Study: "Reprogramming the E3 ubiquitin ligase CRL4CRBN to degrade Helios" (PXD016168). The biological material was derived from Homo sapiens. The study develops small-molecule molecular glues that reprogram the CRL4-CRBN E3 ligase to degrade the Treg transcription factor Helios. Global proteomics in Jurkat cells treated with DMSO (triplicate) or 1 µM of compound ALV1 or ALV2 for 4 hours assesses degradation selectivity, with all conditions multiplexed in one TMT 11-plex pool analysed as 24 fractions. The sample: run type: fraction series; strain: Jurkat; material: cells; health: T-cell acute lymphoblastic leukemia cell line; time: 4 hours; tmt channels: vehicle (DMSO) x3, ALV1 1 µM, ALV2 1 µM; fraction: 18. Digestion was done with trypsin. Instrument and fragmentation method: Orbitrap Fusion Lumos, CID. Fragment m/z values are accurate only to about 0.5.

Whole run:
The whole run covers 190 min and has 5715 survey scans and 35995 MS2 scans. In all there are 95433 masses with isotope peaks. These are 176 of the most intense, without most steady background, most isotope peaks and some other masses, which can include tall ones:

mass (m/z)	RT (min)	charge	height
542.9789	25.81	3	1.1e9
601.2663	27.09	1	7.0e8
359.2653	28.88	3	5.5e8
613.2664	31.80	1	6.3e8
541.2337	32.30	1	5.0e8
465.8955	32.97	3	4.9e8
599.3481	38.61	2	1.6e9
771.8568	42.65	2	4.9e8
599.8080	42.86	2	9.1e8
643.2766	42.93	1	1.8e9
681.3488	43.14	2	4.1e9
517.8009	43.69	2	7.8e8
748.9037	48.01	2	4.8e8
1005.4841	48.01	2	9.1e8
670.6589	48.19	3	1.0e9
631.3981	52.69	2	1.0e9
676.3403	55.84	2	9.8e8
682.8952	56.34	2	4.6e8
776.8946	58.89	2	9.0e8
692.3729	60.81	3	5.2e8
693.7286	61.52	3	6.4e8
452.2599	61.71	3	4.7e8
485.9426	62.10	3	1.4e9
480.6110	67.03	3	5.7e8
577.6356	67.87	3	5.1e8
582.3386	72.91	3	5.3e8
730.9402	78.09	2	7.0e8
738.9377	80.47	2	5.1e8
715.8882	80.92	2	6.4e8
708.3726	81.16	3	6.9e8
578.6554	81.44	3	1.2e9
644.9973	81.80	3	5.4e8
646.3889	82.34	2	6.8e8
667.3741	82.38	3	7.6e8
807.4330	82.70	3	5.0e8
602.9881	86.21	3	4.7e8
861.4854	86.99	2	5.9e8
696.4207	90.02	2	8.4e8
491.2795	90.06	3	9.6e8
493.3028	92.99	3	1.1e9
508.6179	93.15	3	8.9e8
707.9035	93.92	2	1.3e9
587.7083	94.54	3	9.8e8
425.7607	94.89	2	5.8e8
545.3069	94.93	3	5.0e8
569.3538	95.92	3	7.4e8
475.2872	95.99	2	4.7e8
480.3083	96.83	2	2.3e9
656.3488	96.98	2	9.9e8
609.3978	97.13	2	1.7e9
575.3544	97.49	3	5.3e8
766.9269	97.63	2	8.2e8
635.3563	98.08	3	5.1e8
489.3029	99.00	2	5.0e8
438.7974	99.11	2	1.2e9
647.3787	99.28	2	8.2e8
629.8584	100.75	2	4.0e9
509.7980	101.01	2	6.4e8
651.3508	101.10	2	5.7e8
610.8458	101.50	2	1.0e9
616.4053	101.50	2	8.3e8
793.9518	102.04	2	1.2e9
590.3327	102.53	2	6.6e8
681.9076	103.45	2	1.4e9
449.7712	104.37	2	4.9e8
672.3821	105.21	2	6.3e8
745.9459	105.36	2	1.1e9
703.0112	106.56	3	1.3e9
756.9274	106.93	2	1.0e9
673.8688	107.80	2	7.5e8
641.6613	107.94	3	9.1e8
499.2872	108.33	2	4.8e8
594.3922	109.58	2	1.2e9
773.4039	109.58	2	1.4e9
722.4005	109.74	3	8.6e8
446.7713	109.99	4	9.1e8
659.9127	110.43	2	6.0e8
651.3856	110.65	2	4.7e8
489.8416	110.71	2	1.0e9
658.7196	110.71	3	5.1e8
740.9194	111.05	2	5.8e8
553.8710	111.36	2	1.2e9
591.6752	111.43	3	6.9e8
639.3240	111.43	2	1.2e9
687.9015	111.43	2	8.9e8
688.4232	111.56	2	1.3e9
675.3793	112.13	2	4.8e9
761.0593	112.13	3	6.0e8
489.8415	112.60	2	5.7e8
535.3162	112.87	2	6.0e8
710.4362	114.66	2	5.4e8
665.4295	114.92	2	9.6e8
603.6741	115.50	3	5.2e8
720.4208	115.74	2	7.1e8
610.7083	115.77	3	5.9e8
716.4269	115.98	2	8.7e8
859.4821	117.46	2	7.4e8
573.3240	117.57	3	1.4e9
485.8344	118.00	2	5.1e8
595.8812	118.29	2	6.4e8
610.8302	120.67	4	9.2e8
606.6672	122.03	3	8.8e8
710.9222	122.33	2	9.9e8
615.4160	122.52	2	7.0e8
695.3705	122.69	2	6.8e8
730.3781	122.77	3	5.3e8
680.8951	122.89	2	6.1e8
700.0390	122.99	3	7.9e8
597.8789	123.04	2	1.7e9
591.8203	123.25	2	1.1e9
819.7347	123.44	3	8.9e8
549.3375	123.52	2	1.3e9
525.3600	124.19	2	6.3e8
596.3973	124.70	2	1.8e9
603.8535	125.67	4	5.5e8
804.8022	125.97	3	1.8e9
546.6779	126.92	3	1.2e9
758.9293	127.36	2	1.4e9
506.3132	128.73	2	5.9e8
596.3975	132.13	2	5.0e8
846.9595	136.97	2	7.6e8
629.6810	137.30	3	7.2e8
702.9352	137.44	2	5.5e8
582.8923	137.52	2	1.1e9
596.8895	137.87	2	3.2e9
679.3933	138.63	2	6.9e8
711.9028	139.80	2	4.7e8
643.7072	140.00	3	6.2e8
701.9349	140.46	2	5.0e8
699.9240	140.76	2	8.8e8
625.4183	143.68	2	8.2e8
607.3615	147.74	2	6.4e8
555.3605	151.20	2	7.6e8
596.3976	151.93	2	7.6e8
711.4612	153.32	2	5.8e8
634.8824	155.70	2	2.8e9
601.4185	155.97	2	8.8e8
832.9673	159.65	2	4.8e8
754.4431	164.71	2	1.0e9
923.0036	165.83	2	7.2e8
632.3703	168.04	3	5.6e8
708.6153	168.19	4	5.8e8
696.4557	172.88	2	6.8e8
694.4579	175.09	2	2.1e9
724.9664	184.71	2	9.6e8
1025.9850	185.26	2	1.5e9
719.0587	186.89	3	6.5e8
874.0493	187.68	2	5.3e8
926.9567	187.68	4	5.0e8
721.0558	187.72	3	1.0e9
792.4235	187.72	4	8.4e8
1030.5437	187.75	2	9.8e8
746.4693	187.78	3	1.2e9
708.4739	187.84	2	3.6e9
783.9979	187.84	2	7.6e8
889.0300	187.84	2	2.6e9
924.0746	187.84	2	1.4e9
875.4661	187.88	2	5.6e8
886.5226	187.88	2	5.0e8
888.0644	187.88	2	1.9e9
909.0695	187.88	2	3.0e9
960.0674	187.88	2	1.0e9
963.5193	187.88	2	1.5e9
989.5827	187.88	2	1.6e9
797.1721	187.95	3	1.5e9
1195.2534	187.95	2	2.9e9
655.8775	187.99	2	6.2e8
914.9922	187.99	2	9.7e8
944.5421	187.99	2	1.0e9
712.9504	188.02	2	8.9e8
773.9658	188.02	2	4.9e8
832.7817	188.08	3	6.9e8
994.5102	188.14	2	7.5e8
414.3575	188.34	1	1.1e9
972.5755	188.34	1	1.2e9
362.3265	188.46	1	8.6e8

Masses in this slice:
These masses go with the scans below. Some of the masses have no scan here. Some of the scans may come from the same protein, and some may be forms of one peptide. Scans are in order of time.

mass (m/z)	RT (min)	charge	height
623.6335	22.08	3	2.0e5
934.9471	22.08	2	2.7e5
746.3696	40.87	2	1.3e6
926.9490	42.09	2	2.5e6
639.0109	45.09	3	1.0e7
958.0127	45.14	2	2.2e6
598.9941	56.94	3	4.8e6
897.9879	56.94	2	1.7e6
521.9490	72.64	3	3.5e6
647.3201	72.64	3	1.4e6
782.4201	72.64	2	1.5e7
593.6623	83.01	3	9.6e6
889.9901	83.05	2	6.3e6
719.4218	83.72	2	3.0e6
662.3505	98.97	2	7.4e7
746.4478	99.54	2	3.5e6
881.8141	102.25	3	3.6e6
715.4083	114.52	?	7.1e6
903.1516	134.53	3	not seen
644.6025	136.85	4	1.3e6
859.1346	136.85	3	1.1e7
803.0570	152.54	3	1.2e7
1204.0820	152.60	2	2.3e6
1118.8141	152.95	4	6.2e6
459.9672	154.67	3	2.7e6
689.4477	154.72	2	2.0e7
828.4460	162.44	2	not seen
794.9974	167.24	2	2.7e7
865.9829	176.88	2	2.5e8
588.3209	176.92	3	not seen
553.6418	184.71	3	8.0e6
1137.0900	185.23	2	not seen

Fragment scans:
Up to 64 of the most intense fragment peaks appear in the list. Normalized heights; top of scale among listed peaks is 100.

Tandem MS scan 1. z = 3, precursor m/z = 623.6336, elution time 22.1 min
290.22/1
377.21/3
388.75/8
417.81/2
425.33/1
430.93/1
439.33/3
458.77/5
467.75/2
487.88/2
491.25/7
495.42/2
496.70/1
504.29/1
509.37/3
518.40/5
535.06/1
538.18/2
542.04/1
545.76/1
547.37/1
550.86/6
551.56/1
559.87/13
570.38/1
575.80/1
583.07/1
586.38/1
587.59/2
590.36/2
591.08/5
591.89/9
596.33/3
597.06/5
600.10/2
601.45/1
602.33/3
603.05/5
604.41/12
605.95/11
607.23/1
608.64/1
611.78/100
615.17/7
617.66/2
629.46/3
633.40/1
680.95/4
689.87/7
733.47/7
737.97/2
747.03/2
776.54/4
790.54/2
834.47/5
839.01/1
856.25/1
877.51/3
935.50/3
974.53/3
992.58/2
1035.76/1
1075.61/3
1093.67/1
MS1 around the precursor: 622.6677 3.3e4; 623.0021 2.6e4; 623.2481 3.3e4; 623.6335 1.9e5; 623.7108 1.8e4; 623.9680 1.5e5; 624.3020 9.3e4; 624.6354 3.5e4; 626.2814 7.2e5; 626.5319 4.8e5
Annotated peaks: y3+ +SDR at 377.21 | y4+ +N at 491.25 | y5+ +I at 604.41 | y6+ +E at 733.47 | y7+ +T at 834.47 | y8+ +T at 935.50 | y9+ +G at 992.58 | b4+ at 629.46 | b5+ +M(ox) at 776.54 | b5++ at 388.75 | b6+ +T at 877.51 | b8++ +GT at 518.40 | b11++ +TEI at 689.87 | b13++ +NS at 790.54 | y9-H2O+ at 974.53 | y10-H2O+ at 1075.61 | y11-H2O++ at 611.78 | b8-H2O++ at 509.37 | b9-H2O++ at 559.87 | b11-H2O++ at 680.95
Best candidate: (tmt)-EVGNM(ox)TGTTEINSDR
Assignment confidence: 0.99
From: GON-4-like protein (GON4L, Q3T8J9)

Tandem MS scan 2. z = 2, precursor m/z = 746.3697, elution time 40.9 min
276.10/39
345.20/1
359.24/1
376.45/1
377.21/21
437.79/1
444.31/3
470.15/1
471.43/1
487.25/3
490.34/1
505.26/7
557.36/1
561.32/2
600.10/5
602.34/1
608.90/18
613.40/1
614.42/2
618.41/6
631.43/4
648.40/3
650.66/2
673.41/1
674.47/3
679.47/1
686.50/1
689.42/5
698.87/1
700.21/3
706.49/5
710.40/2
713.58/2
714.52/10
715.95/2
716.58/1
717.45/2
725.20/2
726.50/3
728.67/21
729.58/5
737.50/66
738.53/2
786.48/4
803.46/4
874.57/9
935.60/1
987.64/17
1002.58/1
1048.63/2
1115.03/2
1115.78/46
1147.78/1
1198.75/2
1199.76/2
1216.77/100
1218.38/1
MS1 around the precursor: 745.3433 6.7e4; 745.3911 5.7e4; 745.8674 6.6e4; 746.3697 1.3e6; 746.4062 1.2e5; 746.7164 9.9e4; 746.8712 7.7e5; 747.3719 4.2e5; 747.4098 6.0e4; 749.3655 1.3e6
Annotated peaks: y2+ +PC(cam) at 276.10 | y3+ +T at 377.21 | y4+ +Q at 505.26 | y5+ +L at 618.41 | b6+ at 874.57 | b7+ +L at 987.64 | b8+ +Q at 1115.78 | b9+ +T at 1216.77 | y4-H2O+ at 487.25 | b9-NH3+ at 1199.76 | precursor-H2O++ at 737.50
Best candidate: (tmt)-ETTQNALQTPC(cam)
Assignment confidence: 0.99
From: MAP kinase-activated protein kinase 3 (MAPKAPK3, Q16644)

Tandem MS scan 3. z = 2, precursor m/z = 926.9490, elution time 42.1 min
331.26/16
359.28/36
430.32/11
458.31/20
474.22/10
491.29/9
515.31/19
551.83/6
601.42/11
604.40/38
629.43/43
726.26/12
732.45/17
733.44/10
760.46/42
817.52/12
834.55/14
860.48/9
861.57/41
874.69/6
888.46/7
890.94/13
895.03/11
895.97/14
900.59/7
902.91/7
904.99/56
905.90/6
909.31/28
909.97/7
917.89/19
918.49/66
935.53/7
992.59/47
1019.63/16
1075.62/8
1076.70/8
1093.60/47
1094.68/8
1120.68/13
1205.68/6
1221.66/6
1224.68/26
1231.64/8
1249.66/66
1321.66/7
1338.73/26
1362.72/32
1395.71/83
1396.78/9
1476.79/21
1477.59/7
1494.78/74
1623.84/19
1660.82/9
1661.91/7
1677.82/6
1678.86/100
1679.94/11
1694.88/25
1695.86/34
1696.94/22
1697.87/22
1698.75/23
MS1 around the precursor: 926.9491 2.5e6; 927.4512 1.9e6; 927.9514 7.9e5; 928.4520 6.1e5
Relative to scan 1, this peptide measures about 16.00 Da lighter. The peaks in common include scan 1's b4+, y4+, y5+, y6+, y7+, y8+ and y9+. Shifted by that mass: scan 1's b5+ to 760.46, b6+ to 861.57.
Annotated peaks: y4+ at 491.29 | y5+ +I at 604.40 | y6+ +E at 733.44 | y7+ +T at 834.55 | y8+ +T at 935.53 | y9+ +G at 992.59 | y10+ +T at 1093.60 | y11+ +M at 1224.68 | y12+ +N at 1338.73 | y13+ +G at 1395.71 | y14+ +V at 1494.78 | b1+ +(tmt)-E at 359.28 | b2+ +V at 458.31 | b3+ +G at 515.31 | b4+ +N at 629.43 | b5+ +M at 760.46 | b6+ +T at 861.57 | b8+ +GT at 1019.63 | b9+ +T at 1120.68 | b10+ +E at 1249.66 | b11+ +I at 1362.72 | b12+ +N at 1476.79 | b14+ +SD at 1678.86 | y4-NH3+ at 474.22 | y7-NH3+ at 817.52 | y10-H2O+ at 1075.62 | y10-NH3+ at 1076.70 | y12-NH3+ at 1321.66 | b7-H2O+ at 900.59 | b10-H2O+ at 1231.64 | b14-H2O+ at 1660.82 | a1+ at 331.26 | a2+ at 430.32 | a4+ at 601.42 | a5+ at 732.45 | a10+ at 1221.66 | precursor-H2O++ at 917.89 | y10+ M+1 at 1094.68 | y13+ M+1 at 1396.78 | b14+ M+1 at 1679.94
Best candidate: (tmt)-EVGNMTGTTEINSDR
Assignment confidence: 0.99
From: GON-4-like protein (GON4L, Q3T8J9)

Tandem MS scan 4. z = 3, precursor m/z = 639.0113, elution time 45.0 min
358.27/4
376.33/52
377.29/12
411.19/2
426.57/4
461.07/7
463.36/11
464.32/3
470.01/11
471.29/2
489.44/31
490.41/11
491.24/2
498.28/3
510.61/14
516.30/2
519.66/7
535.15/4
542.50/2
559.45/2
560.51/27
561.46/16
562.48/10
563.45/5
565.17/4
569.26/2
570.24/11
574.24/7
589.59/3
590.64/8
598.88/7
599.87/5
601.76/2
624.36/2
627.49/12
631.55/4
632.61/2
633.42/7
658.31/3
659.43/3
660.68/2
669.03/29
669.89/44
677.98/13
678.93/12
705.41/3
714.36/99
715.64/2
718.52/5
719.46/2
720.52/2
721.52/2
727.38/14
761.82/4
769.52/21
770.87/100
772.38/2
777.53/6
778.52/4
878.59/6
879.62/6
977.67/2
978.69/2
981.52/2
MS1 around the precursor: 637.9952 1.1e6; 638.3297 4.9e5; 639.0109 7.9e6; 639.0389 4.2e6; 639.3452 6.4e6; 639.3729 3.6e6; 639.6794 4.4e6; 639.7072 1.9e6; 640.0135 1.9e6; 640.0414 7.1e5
Annotated peaks: y1+ +K(tmt) at 376.33 | y2+ +L at 489.44 | y3+ +A at 560.51 | y4+ +A at 631.55 | y5+ +S at 718.52 | b1+ +(tmt)-Q at 358.27 | b3+ +PD at 570.24 | b5+ +AQ at 769.52 | b7+ +PD at 981.52 | b13++ at 770.87 | b4-NH3+ at 624.36 | b9-H2O++ at 590.64 | y1+ M+1 at 377.29 | y2+ M+1 at 490.41 | y4+ M+1 at 632.61 | y5+ M+1 at 719.46
Best candidate: (tmt)-QPDAQPDSESAALK(tmt)
Assignment confidence: 0.99
From: Nuclear exosome regulator NRDE2 (NRDE2, Q9H7Z3)

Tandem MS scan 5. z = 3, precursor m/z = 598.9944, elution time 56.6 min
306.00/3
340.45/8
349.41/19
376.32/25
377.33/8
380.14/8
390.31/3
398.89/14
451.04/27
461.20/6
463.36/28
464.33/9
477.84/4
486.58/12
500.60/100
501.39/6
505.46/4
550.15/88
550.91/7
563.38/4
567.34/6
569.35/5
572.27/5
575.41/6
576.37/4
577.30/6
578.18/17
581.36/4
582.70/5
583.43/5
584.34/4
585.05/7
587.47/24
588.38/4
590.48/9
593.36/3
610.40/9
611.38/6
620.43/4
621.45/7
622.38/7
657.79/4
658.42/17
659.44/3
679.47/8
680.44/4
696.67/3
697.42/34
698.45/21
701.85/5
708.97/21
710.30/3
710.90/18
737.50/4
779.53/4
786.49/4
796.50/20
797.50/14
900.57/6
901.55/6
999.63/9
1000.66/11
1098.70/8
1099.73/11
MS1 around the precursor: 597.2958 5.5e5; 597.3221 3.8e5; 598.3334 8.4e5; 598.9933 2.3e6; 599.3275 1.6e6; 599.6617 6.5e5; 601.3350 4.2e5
Annotated peaks: y1+ +K(tmt) at 376.32 | y2+ +S at 463.36 | y3+ +M(ox) at 610.40 | y4+ +S at 697.42 | y4++ at 349.41 | y5+ +V at 796.50 | y5++ at 398.89 | y7++ +NV at 505.46 | b3+ +(tmt)-EEV at 587.47 | b4+ +A at 658.42 | b5+ +Q at 786.49 | b6+ +N at 900.57 | b6++ at 451.04 | b7+ +V at 999.63 | b7++ at 500.60 | b8+ +V at 1098.70 | b8++ at 550.15 | y4-H2O+ at 679.47 | y1+ M+1 at 377.33 | y2+ M+1 at 464.33 | b3+ M+1 at 588.38 | b4+ M+1 at 659.44 | y4+ M+1 at 698.45
Best candidate: (tmt)-EEVAQNVVSM(ox)SK(tmt)
Assignment confidence: 0.99
From: N-myc-interactor (NMI, Q13287)

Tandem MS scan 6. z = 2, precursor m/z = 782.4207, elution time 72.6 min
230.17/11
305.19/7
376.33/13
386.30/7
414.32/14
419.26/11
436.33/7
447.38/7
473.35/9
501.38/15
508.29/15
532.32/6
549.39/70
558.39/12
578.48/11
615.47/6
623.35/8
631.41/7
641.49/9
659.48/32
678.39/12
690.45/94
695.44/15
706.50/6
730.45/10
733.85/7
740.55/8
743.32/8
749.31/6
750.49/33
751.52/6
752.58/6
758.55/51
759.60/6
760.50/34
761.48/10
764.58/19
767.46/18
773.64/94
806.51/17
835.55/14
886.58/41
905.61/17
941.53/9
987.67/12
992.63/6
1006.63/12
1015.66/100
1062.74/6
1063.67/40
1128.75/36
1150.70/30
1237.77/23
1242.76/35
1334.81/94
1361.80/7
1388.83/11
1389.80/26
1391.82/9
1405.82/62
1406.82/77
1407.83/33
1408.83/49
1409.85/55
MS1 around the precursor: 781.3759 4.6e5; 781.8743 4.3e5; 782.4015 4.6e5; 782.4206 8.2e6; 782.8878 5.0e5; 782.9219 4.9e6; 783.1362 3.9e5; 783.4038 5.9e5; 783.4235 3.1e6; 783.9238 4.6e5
Annotated peaks: y3+ +NFR at 436.33 | y4+ +L at 549.39 | y5+ +E at 678.39 | y6+ +Q at 806.51 | y7+ +V at 905.61 | y8+ +T at 1006.63 | y9+ +G at 1063.67 | y10+ +S at 1150.70 | y11+ +S at 1237.77 | b2+ +(tmt)-PS at 414.32 | b3+ +S at 501.38 | b4+ +G at 558.39 | b5+ +T at 659.48 | b6+ +V at 758.55 | b7+ +Q at 886.58 | b8+ +E at 1015.66 | b9+ +L at 1128.75 | b10+ +N at 1242.76 | b11+ +F at 1389.80 | y2-NH3+ at 305.19 | y3-NH3+ at 419.26 | b5-H2O+ at 641.49 | b6-H2O+ at 740.55 | a2+ at 386.30 | a3+ at 473.35 | a5+ at 631.41 | a8+ at 987.67 | a11+ at 1361.80 | precursor-H2O++ at 773.64 | b6+ M+1 at 759.60
Best candidate: (tmt)-PSSGTVQELNFR
Assignment confidence: 0.99
From: Acetyl-CoA carboxylase 1 (ACACA, Q13085) (or a close relative)

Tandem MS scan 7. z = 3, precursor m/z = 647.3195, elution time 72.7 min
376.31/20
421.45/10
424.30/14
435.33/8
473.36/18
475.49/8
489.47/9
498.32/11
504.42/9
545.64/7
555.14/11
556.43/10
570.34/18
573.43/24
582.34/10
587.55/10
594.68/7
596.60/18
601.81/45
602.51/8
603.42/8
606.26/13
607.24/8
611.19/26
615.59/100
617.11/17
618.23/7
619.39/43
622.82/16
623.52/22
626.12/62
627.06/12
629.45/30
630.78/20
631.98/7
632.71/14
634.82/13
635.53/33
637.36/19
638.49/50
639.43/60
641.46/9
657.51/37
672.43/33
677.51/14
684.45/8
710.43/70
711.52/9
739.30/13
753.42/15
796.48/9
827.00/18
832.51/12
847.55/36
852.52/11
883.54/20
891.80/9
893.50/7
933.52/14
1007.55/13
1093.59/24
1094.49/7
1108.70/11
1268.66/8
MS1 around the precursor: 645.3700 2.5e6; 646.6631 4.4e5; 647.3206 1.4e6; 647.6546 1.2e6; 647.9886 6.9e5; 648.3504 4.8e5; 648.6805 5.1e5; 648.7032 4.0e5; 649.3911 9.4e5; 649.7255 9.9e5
Annotated peaks: y3+ +FLR at 435.33 | y4+ +F at 582.34 | y5+ +G at 639.43 | y6+ +A at 710.43 | y7+ +H at 847.55 | y7++ at 424.30 | y8+ +C(cam) at 1007.55 | y8++ at 504.42 | y9+ +T at 1108.70 | y9++ at 555.14 | y10+ +C(cam) at 1268.66 | y10++ at 634.82 | y11++ +V at 684.45 | b3+ +(tmt)-QNT at 573.43 | b4+ +V at 672.43 | b5+ +C(cam) at 832.51 | b6+ +T at 933.52 | b7+ +C(cam) at 1093.59 | b8++ +H at 615.59 | b11++ +AGF at 753.42 | b12++ +F at 827.00 | b13++ +L at 883.54 | precursor-H2O+++ at 641.46 | y6+ M+1 at 711.52 | b7+ M+1 at 1094.49
Best candidate: (tmt)-QNTVC(cam)TC(cam)HAGFFLR
Assignment confidence: 0.99
From: Tumor necrosis factor receptor superfamily member 1A (TNFRSF1A, P19438)

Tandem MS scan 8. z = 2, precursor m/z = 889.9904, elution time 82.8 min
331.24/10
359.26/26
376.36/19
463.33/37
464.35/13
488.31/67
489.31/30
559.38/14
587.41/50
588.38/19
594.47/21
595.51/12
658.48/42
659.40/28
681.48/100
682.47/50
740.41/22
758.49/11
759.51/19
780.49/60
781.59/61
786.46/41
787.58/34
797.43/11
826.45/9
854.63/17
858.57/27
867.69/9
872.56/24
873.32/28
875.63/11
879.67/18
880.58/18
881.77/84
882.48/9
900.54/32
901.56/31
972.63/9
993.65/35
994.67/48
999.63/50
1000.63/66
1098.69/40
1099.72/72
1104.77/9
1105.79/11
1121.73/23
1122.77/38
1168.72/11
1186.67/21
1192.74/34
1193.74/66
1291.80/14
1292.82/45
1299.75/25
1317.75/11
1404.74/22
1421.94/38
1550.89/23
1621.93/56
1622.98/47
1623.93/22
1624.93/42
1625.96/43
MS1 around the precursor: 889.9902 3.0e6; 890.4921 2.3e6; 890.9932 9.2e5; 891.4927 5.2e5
Relative to scan 5, this peptide measures about 16.00 Da lighter. Shared peaks include scan 5's b3+, b4+, b5+, b6+, b7+, b8+, y1+ and y2+. Shifted by that mass: scan 5's y3+ to 594.47, y4+ to 681.48, y5+ to 780.49.
Annotated peaks: y1+ +K(tmt) at 376.36 | y2+ +S at 463.33 | y3+ +M at 594.47 | y4+ +S at 681.48 | y5+ +V at 780.49 | y6+ +V at 879.67 | y7+ +N at 993.65 | y8+ +Q at 1121.73 | y9+ +A at 1192.74 | y10+ +V at 1291.80 | b1+ +(tmt)-E at 359.26 | b2+ +E at 488.31 | b3+ +V at 587.41 | b4+ +A at 658.48 | b5+ +Q at 786.46 | b6+ +N at 900.54 | b7+ +V at 999.63 | b8+ +V at 1098.69 | b6-H2O+ at 882.48 | b9-NH3+ at 1168.72 | b10-NH3+ at 1299.75 | a1+ at 331.24 | a3+ at 559.38 | a5+ at 758.49 | a6+ at 872.56 | y2+ M+1 at 464.35 | b3+ M+1 at 588.38 | y4+ M+1 at 682.47
Best candidate: (tmt)-EEVAQNVVSMSK(tmt)
Assignment confidence: 0.99
From: N-myc-interactor (NMI, Q13287)

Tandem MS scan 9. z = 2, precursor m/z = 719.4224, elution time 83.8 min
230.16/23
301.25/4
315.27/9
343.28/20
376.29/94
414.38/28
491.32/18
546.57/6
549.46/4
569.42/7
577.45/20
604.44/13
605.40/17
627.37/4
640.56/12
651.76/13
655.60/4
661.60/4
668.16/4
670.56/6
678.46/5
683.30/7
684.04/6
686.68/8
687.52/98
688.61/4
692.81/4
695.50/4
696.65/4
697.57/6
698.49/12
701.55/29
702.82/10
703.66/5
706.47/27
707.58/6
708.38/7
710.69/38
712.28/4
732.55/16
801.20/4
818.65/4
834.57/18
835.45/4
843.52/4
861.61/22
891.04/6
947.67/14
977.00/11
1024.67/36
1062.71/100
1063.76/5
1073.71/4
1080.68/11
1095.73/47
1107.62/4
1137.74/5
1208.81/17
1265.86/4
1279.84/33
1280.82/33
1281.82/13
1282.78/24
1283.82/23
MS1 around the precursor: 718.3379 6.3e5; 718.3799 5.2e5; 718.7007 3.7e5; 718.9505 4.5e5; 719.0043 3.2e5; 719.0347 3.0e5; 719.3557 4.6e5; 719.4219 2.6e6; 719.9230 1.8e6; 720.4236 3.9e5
Annotated peaks: y1+ +K(tmt) at 376.29 | y2+ +D at 491.32 | y3+ +L at 604.44 | y4+ +Q at 732.55 | y5+ +E at 861.61 | y6+ +Y at 1024.67 | y7+ +A at 1095.73 | b1+ +(tmt)-L at 343.28 | b2+ +A at 414.38 | b3+ +Y at 577.45 | b4+ +E at 706.47 | b5+ +Q at 834.57 | b6+ +L at 947.67 | b7+ +D at 1062.71 | y5-H2O+ at 843.52 | a1+ at 315.27 | a3+ at 549.46 | a4+ at 678.46 | precursor-H2O++ at 710.69 | b4+ M+1 at 707.58 | b5+ M+1 at 835.45 | b7+ M+1 at 1063.76
Best candidate: (tmt)-LAYEQLDK(tmt)
Assignment confidence: 0.99
From: Rho family-interacting cell polarization regulator 2 (RIPOR2, Q9Y4F9)

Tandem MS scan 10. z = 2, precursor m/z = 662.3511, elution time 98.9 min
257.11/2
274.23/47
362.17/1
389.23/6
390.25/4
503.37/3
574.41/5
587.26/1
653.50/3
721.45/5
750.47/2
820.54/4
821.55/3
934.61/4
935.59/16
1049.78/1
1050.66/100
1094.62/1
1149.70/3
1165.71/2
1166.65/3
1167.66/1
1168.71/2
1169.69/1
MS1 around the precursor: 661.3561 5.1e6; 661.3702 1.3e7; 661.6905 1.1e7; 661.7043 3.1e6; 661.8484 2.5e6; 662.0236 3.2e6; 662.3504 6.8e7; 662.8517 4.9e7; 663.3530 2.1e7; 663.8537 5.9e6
Annotated peaks: y2+ +VR at 274.23 | y3+ +D at 389.23 | y6+ +FVD at 750.47 | y8+ +LA at 934.61 | b1+ +(tmt)-C(cam) at 390.25 | b2+ +L at 503.37 | b3+ +A at 574.41 | b4+ +F at 721.45 | b5+ +V at 820.54 | b6+ +D at 935.59 | b7+ +D at 1050.66 | b8+ +V at 1149.70 | precursor-H2O++ at 653.50
Best candidate: (tmt)-C(cam)LAFVDDVR
Assignment confidence: 0.99
From: KAT8 regulatory NSL complex subunit 2 (KANSL2, Q9H9L4)

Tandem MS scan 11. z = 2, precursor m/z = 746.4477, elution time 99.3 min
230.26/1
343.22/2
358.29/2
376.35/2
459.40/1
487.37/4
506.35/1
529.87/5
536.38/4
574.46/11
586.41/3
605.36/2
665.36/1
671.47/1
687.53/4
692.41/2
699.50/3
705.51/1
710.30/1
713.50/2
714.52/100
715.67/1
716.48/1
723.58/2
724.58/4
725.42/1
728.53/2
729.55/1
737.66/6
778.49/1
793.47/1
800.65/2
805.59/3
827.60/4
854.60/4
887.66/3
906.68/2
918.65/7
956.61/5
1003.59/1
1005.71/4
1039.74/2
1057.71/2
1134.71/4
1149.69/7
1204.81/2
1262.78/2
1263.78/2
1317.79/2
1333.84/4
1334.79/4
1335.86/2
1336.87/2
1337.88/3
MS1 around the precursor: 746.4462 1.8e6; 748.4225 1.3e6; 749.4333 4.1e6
Annotated peaks: y1+ +K(tmt) at 376.35 | y3+ +PT at 574.46 | y4+ +L at 687.53 | y6+ +SL at 887.66 | b4+ at 692.41 | b5+ +L at 805.59 | b6+ +L at 918.65 | precursor-H2O++ at 737.66
Best candidate: (tmt)-EM(ox)VSLLPTK(tmt)
Assignment confidence: 0.90
From: KIF-binding protein (KIFBP, Q96EK5)

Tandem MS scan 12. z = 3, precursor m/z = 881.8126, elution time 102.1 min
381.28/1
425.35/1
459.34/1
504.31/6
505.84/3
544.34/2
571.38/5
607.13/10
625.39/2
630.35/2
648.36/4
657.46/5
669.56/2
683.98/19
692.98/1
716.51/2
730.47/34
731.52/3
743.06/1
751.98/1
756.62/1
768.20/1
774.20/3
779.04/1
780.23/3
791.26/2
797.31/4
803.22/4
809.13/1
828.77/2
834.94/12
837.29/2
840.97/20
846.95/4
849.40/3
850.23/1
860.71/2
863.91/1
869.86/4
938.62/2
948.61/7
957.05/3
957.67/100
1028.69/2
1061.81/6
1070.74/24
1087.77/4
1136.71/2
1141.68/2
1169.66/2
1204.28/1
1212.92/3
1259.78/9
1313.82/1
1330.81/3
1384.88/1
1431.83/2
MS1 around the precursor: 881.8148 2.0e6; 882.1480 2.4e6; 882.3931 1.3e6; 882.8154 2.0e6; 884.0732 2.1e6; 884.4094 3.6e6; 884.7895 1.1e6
Annotated peaks: y5+ at 504.31 | y7+ +PE at 730.47 | y8+ +K(tmt) at 1087.77 | y10+ +N(deam)G at 1259.78 | y11+ +A at 1330.81 | y12+ +T at 1431.83 | y15++ +GLA at 837.29 | b3+ +(tmt)-ASA at 459.34 | b5+ +PL at 669.56 | b9+ at 1028.69 | b11+ +LA at 1212.92 | b11++ at 607.13 | b12+ +T at 1313.82 | b13+ +A at 1384.88 | b16++ +N(deam)GK(tmt) at 957.67 | b18++ +PE at 1070.74 | b20++ +PT at 1169.66 | b12-H2O++ at 648.36 | b13-H2O++ at 683.98 | b16-H2O++ at 948.61 | b18-H2O++ at 1061.81 | y7+ M+1 at 731.52
Best candidate: (tmt)-ASAPLSQSGLATAN(deam)GK(tmt)PEPTSIS
Assignment confidence: 0.95
From: KAT8 regulatory NSL complex subunit 2 (KANSL2, Q9H9L4)

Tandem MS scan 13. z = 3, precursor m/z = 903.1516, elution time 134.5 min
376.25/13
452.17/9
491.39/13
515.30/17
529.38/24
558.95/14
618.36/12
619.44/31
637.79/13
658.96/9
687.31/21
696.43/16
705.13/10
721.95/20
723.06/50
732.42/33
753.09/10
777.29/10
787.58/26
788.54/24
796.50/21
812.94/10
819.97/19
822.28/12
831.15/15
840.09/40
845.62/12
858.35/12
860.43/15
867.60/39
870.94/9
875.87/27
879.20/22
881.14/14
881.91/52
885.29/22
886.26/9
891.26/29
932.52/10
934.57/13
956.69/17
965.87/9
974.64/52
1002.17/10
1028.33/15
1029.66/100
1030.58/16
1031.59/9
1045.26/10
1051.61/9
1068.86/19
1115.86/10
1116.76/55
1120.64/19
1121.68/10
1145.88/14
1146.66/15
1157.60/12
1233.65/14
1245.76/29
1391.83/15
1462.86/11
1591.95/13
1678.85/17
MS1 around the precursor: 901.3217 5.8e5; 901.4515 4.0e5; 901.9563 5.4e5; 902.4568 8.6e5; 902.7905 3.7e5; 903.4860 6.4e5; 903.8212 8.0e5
Annotated peaks: y1+ +K(tmt) at 376.25 | y2+ +D at 491.39 | y3+ +Q at 619.44 | y4+ +L at 732.42 | y5+ +L at 845.62 | y7+ +PS at 1029.66 | y8+ +S at 1116.76 | y8++ at 558.95 | y9+ +E at 1245.76 | y10++ +A at 658.96 | y15++ at 867.60 | b3+ +(tmt)-SLV at 529.38 | b8+ at 974.64 | b10+ +GD at 1146.66 | b11+ +S at 1233.65 | b13+ +GT at 1391.83 | b13++ at 696.43 | b14+ +A at 1462.86 | b15+ +E at 1591.95 | b15++ at 796.50 | b16+ +S at 1678.85 | b16++ at 840.09 | b20++ at 1045.26 | y18-H2O++ at 1002.17 | b8-H2O+ at 956.69 | b14-H2O++ at 723.06 | b15-H2O++ at 787.58 | b16-H2O++ at 831.15 | b22-H2O++ at 1157.60 | y7+ M+1 at 1030.58
Best candidate: (tmt)-SLVSATSVGDSGTAESPSLLQDK(tmt)
Assignment confidence: 0.99
From: RNA-binding protein 41 (RBM41, Q96IZ5)

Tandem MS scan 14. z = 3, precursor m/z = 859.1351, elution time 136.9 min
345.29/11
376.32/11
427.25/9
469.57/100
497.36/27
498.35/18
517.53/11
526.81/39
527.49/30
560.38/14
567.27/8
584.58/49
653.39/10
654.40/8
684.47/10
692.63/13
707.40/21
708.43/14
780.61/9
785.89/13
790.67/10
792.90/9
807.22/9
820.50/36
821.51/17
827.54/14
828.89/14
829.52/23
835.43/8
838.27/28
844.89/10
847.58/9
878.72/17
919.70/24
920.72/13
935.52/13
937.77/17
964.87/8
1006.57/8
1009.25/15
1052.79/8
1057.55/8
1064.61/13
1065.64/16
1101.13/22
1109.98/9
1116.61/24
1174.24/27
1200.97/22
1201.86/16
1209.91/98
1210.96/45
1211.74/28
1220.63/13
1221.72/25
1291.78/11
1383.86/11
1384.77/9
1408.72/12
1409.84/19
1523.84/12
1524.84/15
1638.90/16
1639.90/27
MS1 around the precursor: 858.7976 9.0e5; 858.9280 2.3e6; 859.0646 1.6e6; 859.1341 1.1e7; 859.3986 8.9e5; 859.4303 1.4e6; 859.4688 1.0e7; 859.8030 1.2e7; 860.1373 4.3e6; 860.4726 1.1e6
Annotated peaks: y1+ +K(tmt) at 376.32 | y3+ +GK(tmt) at 790.67 | y4+ +F at 937.77 | y4++ at 469.57 | y5+ +D at 1052.79 | y5++ at 526.81 | y6++ +D at 584.58 | y8+ +TD at 1383.86 | y8++ at 692.63 | y10++ +SV at 785.89 | y12++ +VS at 878.72 | y13++ +L at 935.52 | b1+ +(tmt)-D at 345.29 | b3+ +SQ at 560.38 | b4+ +F at 707.40 | b5+ +L at 820.50 | b7+ +VS at 1006.57 | b11+ at 1408.72 | b12+ +D at 1523.84 | b13+ +D at 1638.90 | b6+ or y4-H2O+ at 919.70 | b5+ M+1 at 821.51 | y8+ M+1 at 1384.77
Best candidate: (tmt)-DSQFLVSSVTDDDFGK(tmt)K(tmt)
Assignment confidence: 0.99
From: NF-X1-type zinc finger protein NFXL1 (NFXL1, Q6ZNB6)

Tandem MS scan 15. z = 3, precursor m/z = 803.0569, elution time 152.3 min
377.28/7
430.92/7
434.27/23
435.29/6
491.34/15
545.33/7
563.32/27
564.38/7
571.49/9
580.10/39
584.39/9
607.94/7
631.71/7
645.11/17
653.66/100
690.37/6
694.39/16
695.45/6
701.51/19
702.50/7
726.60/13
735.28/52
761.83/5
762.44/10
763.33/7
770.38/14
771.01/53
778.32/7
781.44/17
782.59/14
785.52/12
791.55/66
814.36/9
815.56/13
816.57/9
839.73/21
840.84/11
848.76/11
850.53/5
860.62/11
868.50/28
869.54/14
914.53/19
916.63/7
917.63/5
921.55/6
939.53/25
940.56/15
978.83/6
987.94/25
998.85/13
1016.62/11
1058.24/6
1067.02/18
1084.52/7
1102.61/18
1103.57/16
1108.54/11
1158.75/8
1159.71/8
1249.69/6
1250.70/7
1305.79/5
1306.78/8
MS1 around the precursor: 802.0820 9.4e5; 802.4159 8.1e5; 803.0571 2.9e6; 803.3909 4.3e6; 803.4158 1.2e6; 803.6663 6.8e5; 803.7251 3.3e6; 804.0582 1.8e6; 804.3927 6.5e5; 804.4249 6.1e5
Annotated peaks: y4+ at 434.27 | y5+ +E at 563.32 | y6+ +M at 694.39 | y7+ +S at 781.44 | y8+ +S at 868.50 | y9+ +A at 939.53 | y10+ +Y at 1102.61 | y11+ +F at 1249.69 | b2+ +(tmt)-FN at 491.34 | b4+ +PL at 701.51 | b5+ +N at 815.56 | b6+ +T at 916.63 | b8+ +NQ at 1158.75 | b8++ at 580.10 | b9+ +F at 1305.79 | b9++ at 653.66 | b10++ +Y at 735.28 | b11++ +A at 770.38 | y5-H2O+ at 545.33 | y8-H2O+ at 850.53 | y9-H2O+ at 921.55 | y10-H2O+ at 1084.52 | y4+ M+1 at 435.29 | y5+ M+1 at 564.38 | y6+ M+1 at 695.45 | b4+ M+1 at 702.50 | y8+ M+1 at 869.54 | y9+ M+1 at 940.56 | y10+ M+1 at 1103.57
Best candidate: (tmt)-FNPLNTNQFYASSMEGTTR
Assignment confidence: 0.99
From: DNA damage-binding protein 2 (DDB2, Q92466)

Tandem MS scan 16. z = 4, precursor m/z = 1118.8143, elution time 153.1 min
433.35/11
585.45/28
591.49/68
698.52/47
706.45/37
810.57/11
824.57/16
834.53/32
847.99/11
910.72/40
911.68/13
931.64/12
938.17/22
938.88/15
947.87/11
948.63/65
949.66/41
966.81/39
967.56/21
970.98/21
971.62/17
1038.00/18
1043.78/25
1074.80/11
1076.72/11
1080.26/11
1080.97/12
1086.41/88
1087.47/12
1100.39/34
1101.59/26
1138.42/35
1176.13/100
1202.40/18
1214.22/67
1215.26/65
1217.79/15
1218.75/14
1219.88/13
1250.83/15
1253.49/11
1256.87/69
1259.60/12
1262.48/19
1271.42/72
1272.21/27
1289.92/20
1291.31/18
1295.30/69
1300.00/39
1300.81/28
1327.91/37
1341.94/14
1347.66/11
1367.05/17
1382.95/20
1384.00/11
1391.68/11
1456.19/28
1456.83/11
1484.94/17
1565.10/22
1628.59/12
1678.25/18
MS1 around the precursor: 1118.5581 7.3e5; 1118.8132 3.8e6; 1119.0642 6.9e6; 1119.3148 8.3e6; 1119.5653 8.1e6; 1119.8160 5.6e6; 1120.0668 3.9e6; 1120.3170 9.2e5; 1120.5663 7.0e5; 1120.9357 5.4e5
Annotated peaks: y2+ +GK(tmt) at 433.35 | y4+ +GT at 591.49 | y5+ +N(deam) at 706.45 | y6+ +Q at 834.53 | y7+ +N at 948.63 | y17++ at 938.17 | y21++ at 1138.42 | y22++ +Q at 1202.40 | b3+ +(tmt)-ILE at 585.45 | b4+ +I at 698.52 | b15++ at 910.72 | b21++ at 1271.42 | b22++ +G at 1300.00 | b24++ +PS at 1391.68 | b26++ +GA at 1456.19 | b26+++ at 970.98 | b29++ +GC(cam)Q at 1628.59 | b30++ +V at 1678.25 | b7-H2O+ at 931.64 | b24-H2O++ at 1382.95 | b13++ or a6+ at 824.57 | y18++ or b16++ at 966.81 | y10+ or b10-H2O+ at 1217.79
Best candidate: (tmt)-ILEIPGPGDNQHFGDLHQTELGPSGAGC(cam)QVGINQN(deam)GTGK(tmt)
Assignment confidence: 0.98
From: Enhancer of mRNA-decapping protein 3 (EDC3, Q96F86)

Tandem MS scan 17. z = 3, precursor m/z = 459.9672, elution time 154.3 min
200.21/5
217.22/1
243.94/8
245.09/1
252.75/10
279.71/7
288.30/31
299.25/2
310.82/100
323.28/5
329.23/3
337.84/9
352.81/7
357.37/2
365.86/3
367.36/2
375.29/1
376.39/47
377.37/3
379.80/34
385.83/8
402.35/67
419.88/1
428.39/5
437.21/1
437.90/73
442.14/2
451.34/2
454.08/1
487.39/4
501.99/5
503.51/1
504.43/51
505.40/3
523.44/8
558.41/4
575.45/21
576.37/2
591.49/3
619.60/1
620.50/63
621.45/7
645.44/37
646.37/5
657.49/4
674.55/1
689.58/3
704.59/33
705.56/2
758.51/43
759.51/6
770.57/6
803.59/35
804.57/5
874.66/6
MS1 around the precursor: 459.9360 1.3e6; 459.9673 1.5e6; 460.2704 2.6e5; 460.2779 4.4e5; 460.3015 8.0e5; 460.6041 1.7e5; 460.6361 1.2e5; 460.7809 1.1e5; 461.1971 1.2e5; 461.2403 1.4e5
Annotated peaks: y1+ +K(tmt) at 376.39 | y2+ +Q at 504.43 | y2++ at 252.75 | y3+ +A at 575.45 | y3++ at 288.30 | y4+ +V at 674.55 | y4++ at 337.84 | b3+ +(tmt)-LTF at 591.49 | b4+ +L at 704.59 | b4++ at 352.81 | b5+ +V at 803.59 | b5++ at 402.35 | b6+ +A at 874.66 | b6++ at 437.90 | b7++ +Q at 501.99 | y2-NH3+ at 487.39 | y3-NH3+ at 558.41 | y4-NH3+ at 657.49 | y5-NH3+ at 770.57 | y1+ M+1 at 377.37 | y2+ M+1 at 505.40 | y3+ M+1 at 576.37 | b4+ M+1 at 705.56 | b5+ M+1 at 804.57
Best candidate: (tmt)-LTFLVAQK(tmt)
Assignment confidence: 0.99
From: Acetyl-CoA carboxylase 1 (ACACA, Q13085)

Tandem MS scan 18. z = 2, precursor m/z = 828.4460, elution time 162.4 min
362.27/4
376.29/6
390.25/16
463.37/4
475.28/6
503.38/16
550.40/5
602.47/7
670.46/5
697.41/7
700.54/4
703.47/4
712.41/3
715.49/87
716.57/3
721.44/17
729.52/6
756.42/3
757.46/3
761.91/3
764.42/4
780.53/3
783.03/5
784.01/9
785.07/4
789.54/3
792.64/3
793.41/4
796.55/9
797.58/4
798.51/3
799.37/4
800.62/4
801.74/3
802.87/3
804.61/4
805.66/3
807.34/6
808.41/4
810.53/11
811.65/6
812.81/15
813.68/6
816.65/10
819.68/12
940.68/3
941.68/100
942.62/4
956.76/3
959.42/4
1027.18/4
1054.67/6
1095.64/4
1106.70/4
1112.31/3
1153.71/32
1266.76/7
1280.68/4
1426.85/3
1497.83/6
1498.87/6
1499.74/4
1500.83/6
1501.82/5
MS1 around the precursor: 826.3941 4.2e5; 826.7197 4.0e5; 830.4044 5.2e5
Annotated peaks: y1+ +K(tmt) at 376.29 | y2+ +S at 463.37 | y3+ +S at 550.40 | y6+ +PFF at 941.68 | y8+ +PD at 1153.71 | y9+ +L at 1266.76 | b1+ +(tmt)-C(cam) at 390.25 | b2+ +L at 503.38 | b4+ +PD at 715.49 | b6+ +PF at 959.42 | b7+ +F at 1106.70 | b9+ +SS at 1280.68 | a1+ at 362.27 | a2+ at 475.28 | precursor-H2O++ at 819.68 | b4+ M+1 at 716.57 | y6+ M+1 at 942.62
Best candidate: (tmt)-C(cam)LPDPFFSSK(tmt)
Assignment confidence: 0.99
From: Acetyl-CoA carboxylase 1 (ACACA, Q13085)

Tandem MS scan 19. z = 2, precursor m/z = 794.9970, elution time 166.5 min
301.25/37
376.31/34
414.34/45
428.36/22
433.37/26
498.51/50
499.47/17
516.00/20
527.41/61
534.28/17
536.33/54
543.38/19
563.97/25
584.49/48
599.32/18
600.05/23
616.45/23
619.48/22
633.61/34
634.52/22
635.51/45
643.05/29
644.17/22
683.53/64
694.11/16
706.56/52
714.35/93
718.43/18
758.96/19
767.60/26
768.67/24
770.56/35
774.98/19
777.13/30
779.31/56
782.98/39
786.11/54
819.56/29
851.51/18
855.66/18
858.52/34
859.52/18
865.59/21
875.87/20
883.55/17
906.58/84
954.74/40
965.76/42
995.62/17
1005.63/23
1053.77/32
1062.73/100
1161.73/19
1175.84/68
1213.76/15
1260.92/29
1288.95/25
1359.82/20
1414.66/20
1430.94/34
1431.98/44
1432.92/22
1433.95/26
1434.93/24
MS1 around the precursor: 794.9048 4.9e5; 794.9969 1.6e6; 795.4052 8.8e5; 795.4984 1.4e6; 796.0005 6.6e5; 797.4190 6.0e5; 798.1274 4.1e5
Annotated peaks: y1+ +K(tmt) at 376.31 | y2+ +G at 433.37 | y4+ +SV at 619.48 | y8+ at 1062.73 | y9+ +V at 1161.73 | y10+ +V at 1260.92 | b2+ +(tmt)-VV at 428.36 | b3+ +V at 527.41 | b10+ at 1213.76 | a1+ at 301.25 | precursor-H2O++ at 786.11
Best candidate: (tmt)-VVVC(cam)GLLSVGK(tmt)
Assignment confidence: 0.70
Other contenders: none of these (prob. 0.30)
From: NF-kappa-B inhibitor-interacting Ras-like protein 1 (NKIRAS1, Q9NYS0), if the peptide is right

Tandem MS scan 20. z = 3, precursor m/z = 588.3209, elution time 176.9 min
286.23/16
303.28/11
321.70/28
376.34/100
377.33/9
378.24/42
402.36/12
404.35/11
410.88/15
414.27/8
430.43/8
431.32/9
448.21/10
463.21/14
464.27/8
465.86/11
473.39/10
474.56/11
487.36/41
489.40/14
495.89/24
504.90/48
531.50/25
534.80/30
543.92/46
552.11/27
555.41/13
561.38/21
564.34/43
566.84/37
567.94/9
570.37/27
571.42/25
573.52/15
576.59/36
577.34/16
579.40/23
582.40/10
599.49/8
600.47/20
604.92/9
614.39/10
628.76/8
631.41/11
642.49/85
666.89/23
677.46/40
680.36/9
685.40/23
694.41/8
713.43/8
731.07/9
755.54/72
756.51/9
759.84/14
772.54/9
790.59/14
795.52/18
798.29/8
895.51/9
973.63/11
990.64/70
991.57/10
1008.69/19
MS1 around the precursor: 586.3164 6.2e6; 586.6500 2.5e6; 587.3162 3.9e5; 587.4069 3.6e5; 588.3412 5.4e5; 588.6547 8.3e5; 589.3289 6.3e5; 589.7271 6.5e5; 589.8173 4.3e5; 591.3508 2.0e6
Annotated peaks: y3+ +GAR at 303.28 | y4+ +T at 404.35 | y5+ +C(cam) at 564.34 | y6+ +L at 677.46 | y7+ +L at 790.59 | y8+ +W(diox) at 1008.69 | y8++ at 504.90 | y9++ +I at 561.38 | b4+ at 642.49 | b5+ +I at 755.54 | b6+ +W(diox) at 973.63 | b6++ at 487.36 | b7++ +L at 543.92 | b8++ +L at 600.47 | b9++ +C(cam) at 680.36 | b10++ +T at 731.07 | b7-H2O++ at 534.80 | y3-NH3+ or b3++ at 286.23 | b5+ M+1 at 756.51
Best candidate: (tmt)-VNQAIW(diox)LLC(cam)TGAR
Assignment confidence: 0.90
From: Small ribosomal subunit protein uS7 (RPS5, P46782)

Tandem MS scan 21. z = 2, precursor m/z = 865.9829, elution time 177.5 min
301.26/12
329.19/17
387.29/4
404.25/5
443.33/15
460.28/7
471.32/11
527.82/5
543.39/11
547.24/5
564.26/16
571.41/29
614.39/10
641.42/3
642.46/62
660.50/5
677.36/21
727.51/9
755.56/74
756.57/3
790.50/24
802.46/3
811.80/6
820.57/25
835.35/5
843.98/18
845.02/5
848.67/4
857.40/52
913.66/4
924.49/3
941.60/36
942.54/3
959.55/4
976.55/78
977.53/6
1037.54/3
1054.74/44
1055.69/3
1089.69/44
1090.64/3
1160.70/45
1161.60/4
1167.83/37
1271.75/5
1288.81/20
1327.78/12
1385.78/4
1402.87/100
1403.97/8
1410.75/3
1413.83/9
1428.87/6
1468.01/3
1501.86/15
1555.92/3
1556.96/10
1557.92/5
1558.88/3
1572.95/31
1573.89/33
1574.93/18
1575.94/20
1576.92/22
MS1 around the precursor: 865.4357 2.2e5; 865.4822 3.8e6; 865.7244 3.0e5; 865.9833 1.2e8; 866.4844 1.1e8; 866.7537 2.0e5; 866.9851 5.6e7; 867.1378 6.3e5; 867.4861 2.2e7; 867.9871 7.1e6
Against scan 20, the neutral mass is about 31.99 Da lighter. Shared peaks include that scan's b4+, b5+, y4+, y5+, y6+ and y7+. Shifted by that mass: scan 20's b6+ to 941.60, y8+ to 976.55.
Annotated peaks: y4+ at 404.25 | y5+ +C(cam) at 564.26 | y6+ +L at 677.36 | y7+ +L at 790.50 | y8+ +W at 976.55 | y9+ +I at 1089.69 | y10+ +A at 1160.70 | y11+ +Q at 1288.81 | y12+ +N at 1402.87 | b1+ +(tmt)-V at 329.19 | b2+ +N at 443.33 | b3+ +Q at 571.41 | b4+ +A at 642.46 | b5+ +I at 755.56 | b6+ +W at 941.60 | b7+ +L at 1054.74 | b8+ +L at 1167.83 | b9+ +C(cam) at 1327.78 | b10+ +T at 1428.87 | b12+ +GA at 1556.96 | y4-NH3+ at 387.29 | y5-NH3+ at 547.24 | y6-NH3+ at 660.50 | y8-NH3+ at 959.55 | y11-NH3+ at 1271.75 | y12-NH3+ at 1385.78 | b6-NH3+ at 924.49 | b10-H2O+ at 1410.75 | b11-H2O+ at 1468.01 | a1+ at 301.26 | a3+ at 543.39 | a4+ at 614.39 | a5+ at 727.51 | a6+ at 913.66 | precursor-H2O++ at 857.40 | b5+ M+1 at 756.57 | b6+ M+1 at 942.54 | y8+ M+1 at 977.53 | b7+ M+1 at 1055.69 | y9+ M+1 at 1090.64 | y10+ M+1 at 1161.60 | y12+ M+1 at 1403.97 | b12+ M+1 at 1557.92
Best candidate: (tmt)-VNQAIWLLC(cam)TGAR
Assignment confidence: 0.99
From: Small ribosomal subunit protein uS7 (RPS5, P46782)

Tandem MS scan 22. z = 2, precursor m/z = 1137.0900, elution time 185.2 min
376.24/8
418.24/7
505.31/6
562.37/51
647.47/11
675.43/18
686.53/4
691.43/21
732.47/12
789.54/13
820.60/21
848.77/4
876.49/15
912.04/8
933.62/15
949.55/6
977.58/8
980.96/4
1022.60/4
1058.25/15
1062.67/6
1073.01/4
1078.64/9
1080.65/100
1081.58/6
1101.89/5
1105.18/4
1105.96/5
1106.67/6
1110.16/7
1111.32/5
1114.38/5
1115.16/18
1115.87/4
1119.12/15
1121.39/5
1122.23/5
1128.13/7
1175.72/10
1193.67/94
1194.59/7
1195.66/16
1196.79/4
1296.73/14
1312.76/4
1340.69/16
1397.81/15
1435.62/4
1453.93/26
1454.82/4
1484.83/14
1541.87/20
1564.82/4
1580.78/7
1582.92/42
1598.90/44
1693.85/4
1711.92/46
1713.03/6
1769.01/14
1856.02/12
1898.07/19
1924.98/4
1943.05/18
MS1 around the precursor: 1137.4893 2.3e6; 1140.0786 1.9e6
Annotated peaks: y1+ +K(tmt) at 376.24 | y3+ +EW at 691.43 | y4+ +E at 820.60 | y5+ +L at 933.62 | y6+ +F at 1080.65 | y7+ +D at 1195.66 | y8+ +T at 1296.73 | y9+ +T at 1397.81 | y10+ +S at 1484.83 | y11+ +G at 1541.87 | y12+ +G at 1598.90 | y13+ +L at 1711.92 | y14+ +G at 1769.01 | y15+ +S at 1856.02 | y16+ +S at 1943.05 | b2+ +(tmt)-TS at 418.24 | b3+ +S at 505.31 | b5+ +GL at 675.43 | b6+ +G at 732.47 | b7+ +G at 789.54 | b8+ +S at 876.49 | b9+ +T at 977.58 | b10+ +T at 1078.64 | b11+ +D at 1193.67 | b12+ +F at 1340.69 | b13+ +L at 1453.93 | b14+ +E at 1582.92 | b16+ +EW at 1898.07 | y6-H2O+ at 1062.67 | y12-H2O+ at 1580.78 | y16-H2O+ at 1924.98 | b11-H2O+ at 1175.72 | b14-H2O+ at 1564.82 | a5+ at 647.47 | a12+ at 1312.76 | b4+ or y2+ at 562.37 | precursor-H2O++ at 1128.13 | y6+ M+1 at 1081.58 | b11+ M+1 at 1194.59 | y7+ M+1 at 1196.79 | b13+ M+1 at 1454.82 | y13+ M+1 at 1713.03
Best candidate: (tmt)-TSSGLGGSTTDFLEEWK(tmt)
Assignment confidence: 0.99
From: PRKC apoptosis WT1 regulator protein (PAWR, Q96IZ0)

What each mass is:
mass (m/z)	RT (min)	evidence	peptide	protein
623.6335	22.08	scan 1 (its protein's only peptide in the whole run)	(tmt)-EVGNM(ox)TGTTEINSDR	GON4L (rests on one peptide)
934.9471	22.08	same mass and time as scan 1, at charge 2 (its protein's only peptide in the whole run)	(tmt)-EVGNM(ox)TGTTEINSDR	GON4L (rests on one peptide)
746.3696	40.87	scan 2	(tmt)-ETTQNALQTPC(cam)	MAPKAPK3
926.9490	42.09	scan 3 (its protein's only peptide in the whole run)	(tmt)-EVGNMTGTTEINSDR	GON4L (rests on one peptide)
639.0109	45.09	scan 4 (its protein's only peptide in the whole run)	(tmt)-QPDAQPDSESAALK(tmt)	NRDE2 (rests on one peptide)
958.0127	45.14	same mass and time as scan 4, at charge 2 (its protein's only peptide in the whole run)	(tmt)-QPDAQPDSESAALK(tmt)	NRDE2 (rests on one peptide)
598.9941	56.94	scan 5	(tmt)-EEVAQNVVSM(ox)SK(tmt)	NMI
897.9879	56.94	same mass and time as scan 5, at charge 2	(tmt)-EEVAQNVVSM(ox)SK(tmt)	NMI
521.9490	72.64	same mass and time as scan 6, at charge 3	(tmt)-PSSGTVQELNFR	ACACA (or a close relative)
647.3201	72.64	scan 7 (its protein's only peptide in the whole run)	(tmt)-QNTVC(cam)TC(cam)HAGFFLR	TNFRSF1A (rests on one peptide)
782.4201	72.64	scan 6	(tmt)-PSSGTVQELNFR	ACACA (or a close relative)
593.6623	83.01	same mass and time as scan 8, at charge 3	(tmt)-EEVAQNVVSMSK(tmt)	NMI
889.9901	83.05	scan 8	(tmt)-EEVAQNVVSMSK(tmt)	NMI
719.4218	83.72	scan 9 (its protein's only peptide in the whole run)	(tmt)-LAYEQLDK(tmt)	RIPOR2 (rests on one peptide)
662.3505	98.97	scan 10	(tmt)-C(cam)LAFVDDVR	KANSL2
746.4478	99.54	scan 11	(tmt)-EM(ox)VSLLPTK(tmt)	KIFBP
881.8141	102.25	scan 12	(tmt)-ASAPLSQSGLATAN(deam)GK(tmt)PEPTSIS	KANSL2
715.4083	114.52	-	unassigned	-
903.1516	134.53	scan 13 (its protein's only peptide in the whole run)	(tmt)-SLVSATSVGDSGTAESPSLLQDK(tmt)	RBM41 (rests on one peptide)
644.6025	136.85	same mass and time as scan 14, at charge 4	(tmt)-DSQFLVSSVTDDDFGK(tmt)K(tmt)	NFXL1
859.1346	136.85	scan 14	(tmt)-DSQFLVSSVTDDDFGK(tmt)K(tmt)	NFXL1
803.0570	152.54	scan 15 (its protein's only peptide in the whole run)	(tmt)-FNPLNTNQFYASSMEGTTR	DDB2 (rests on one peptide)
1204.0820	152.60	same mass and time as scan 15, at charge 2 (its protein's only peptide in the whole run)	(tmt)-FNPLNTNQFYASSMEGTTR	DDB2 (rests on one peptide)
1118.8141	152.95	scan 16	(tmt)-ILEIPGPGDNQHFGDLHQTELGPSGAGC(cam)QVGINQN(deam)GTGK(tmt)	EDC3
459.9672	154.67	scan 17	(tmt)-LTFLVAQK(tmt)	ACACA
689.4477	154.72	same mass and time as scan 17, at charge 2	(tmt)-LTFLVAQK(tmt)	ACACA
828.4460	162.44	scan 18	(tmt)-C(cam)LPDPFFSSK(tmt)	ACACA
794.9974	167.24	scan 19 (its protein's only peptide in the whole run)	(tmt)-VVVC(cam)GLLSVGK(tmt) (uncertain)	NKIRAS1, if the peptide is right (rests on one peptide)
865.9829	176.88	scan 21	(tmt)-VNQAIWLLC(cam)TGAR	RPS5
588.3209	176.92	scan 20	(tmt)-VNQAIW(diox)LLC(cam)TGAR	RPS5
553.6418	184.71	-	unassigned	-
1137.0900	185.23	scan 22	(tmt)-TSSGLGGSTTDFLEEWK(tmt)	PAWR

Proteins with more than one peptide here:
- Scans 6, 17 and 18: 3 peptides of Acetyl-CoA carboxylase 1 (ACACA, Q13085). These scans cover residues 521-532, 868-877 and 1327-1334 of its 2346 residues. 1 of the peptides could also come from a close relative.
- Scans 10 and 12: 2 peptides of KAT8 regulatory NSL complex subunit 2 (KANSL2, Q9H9L4). These scans cover residues 302-310 and 470-492 of its 492 residues.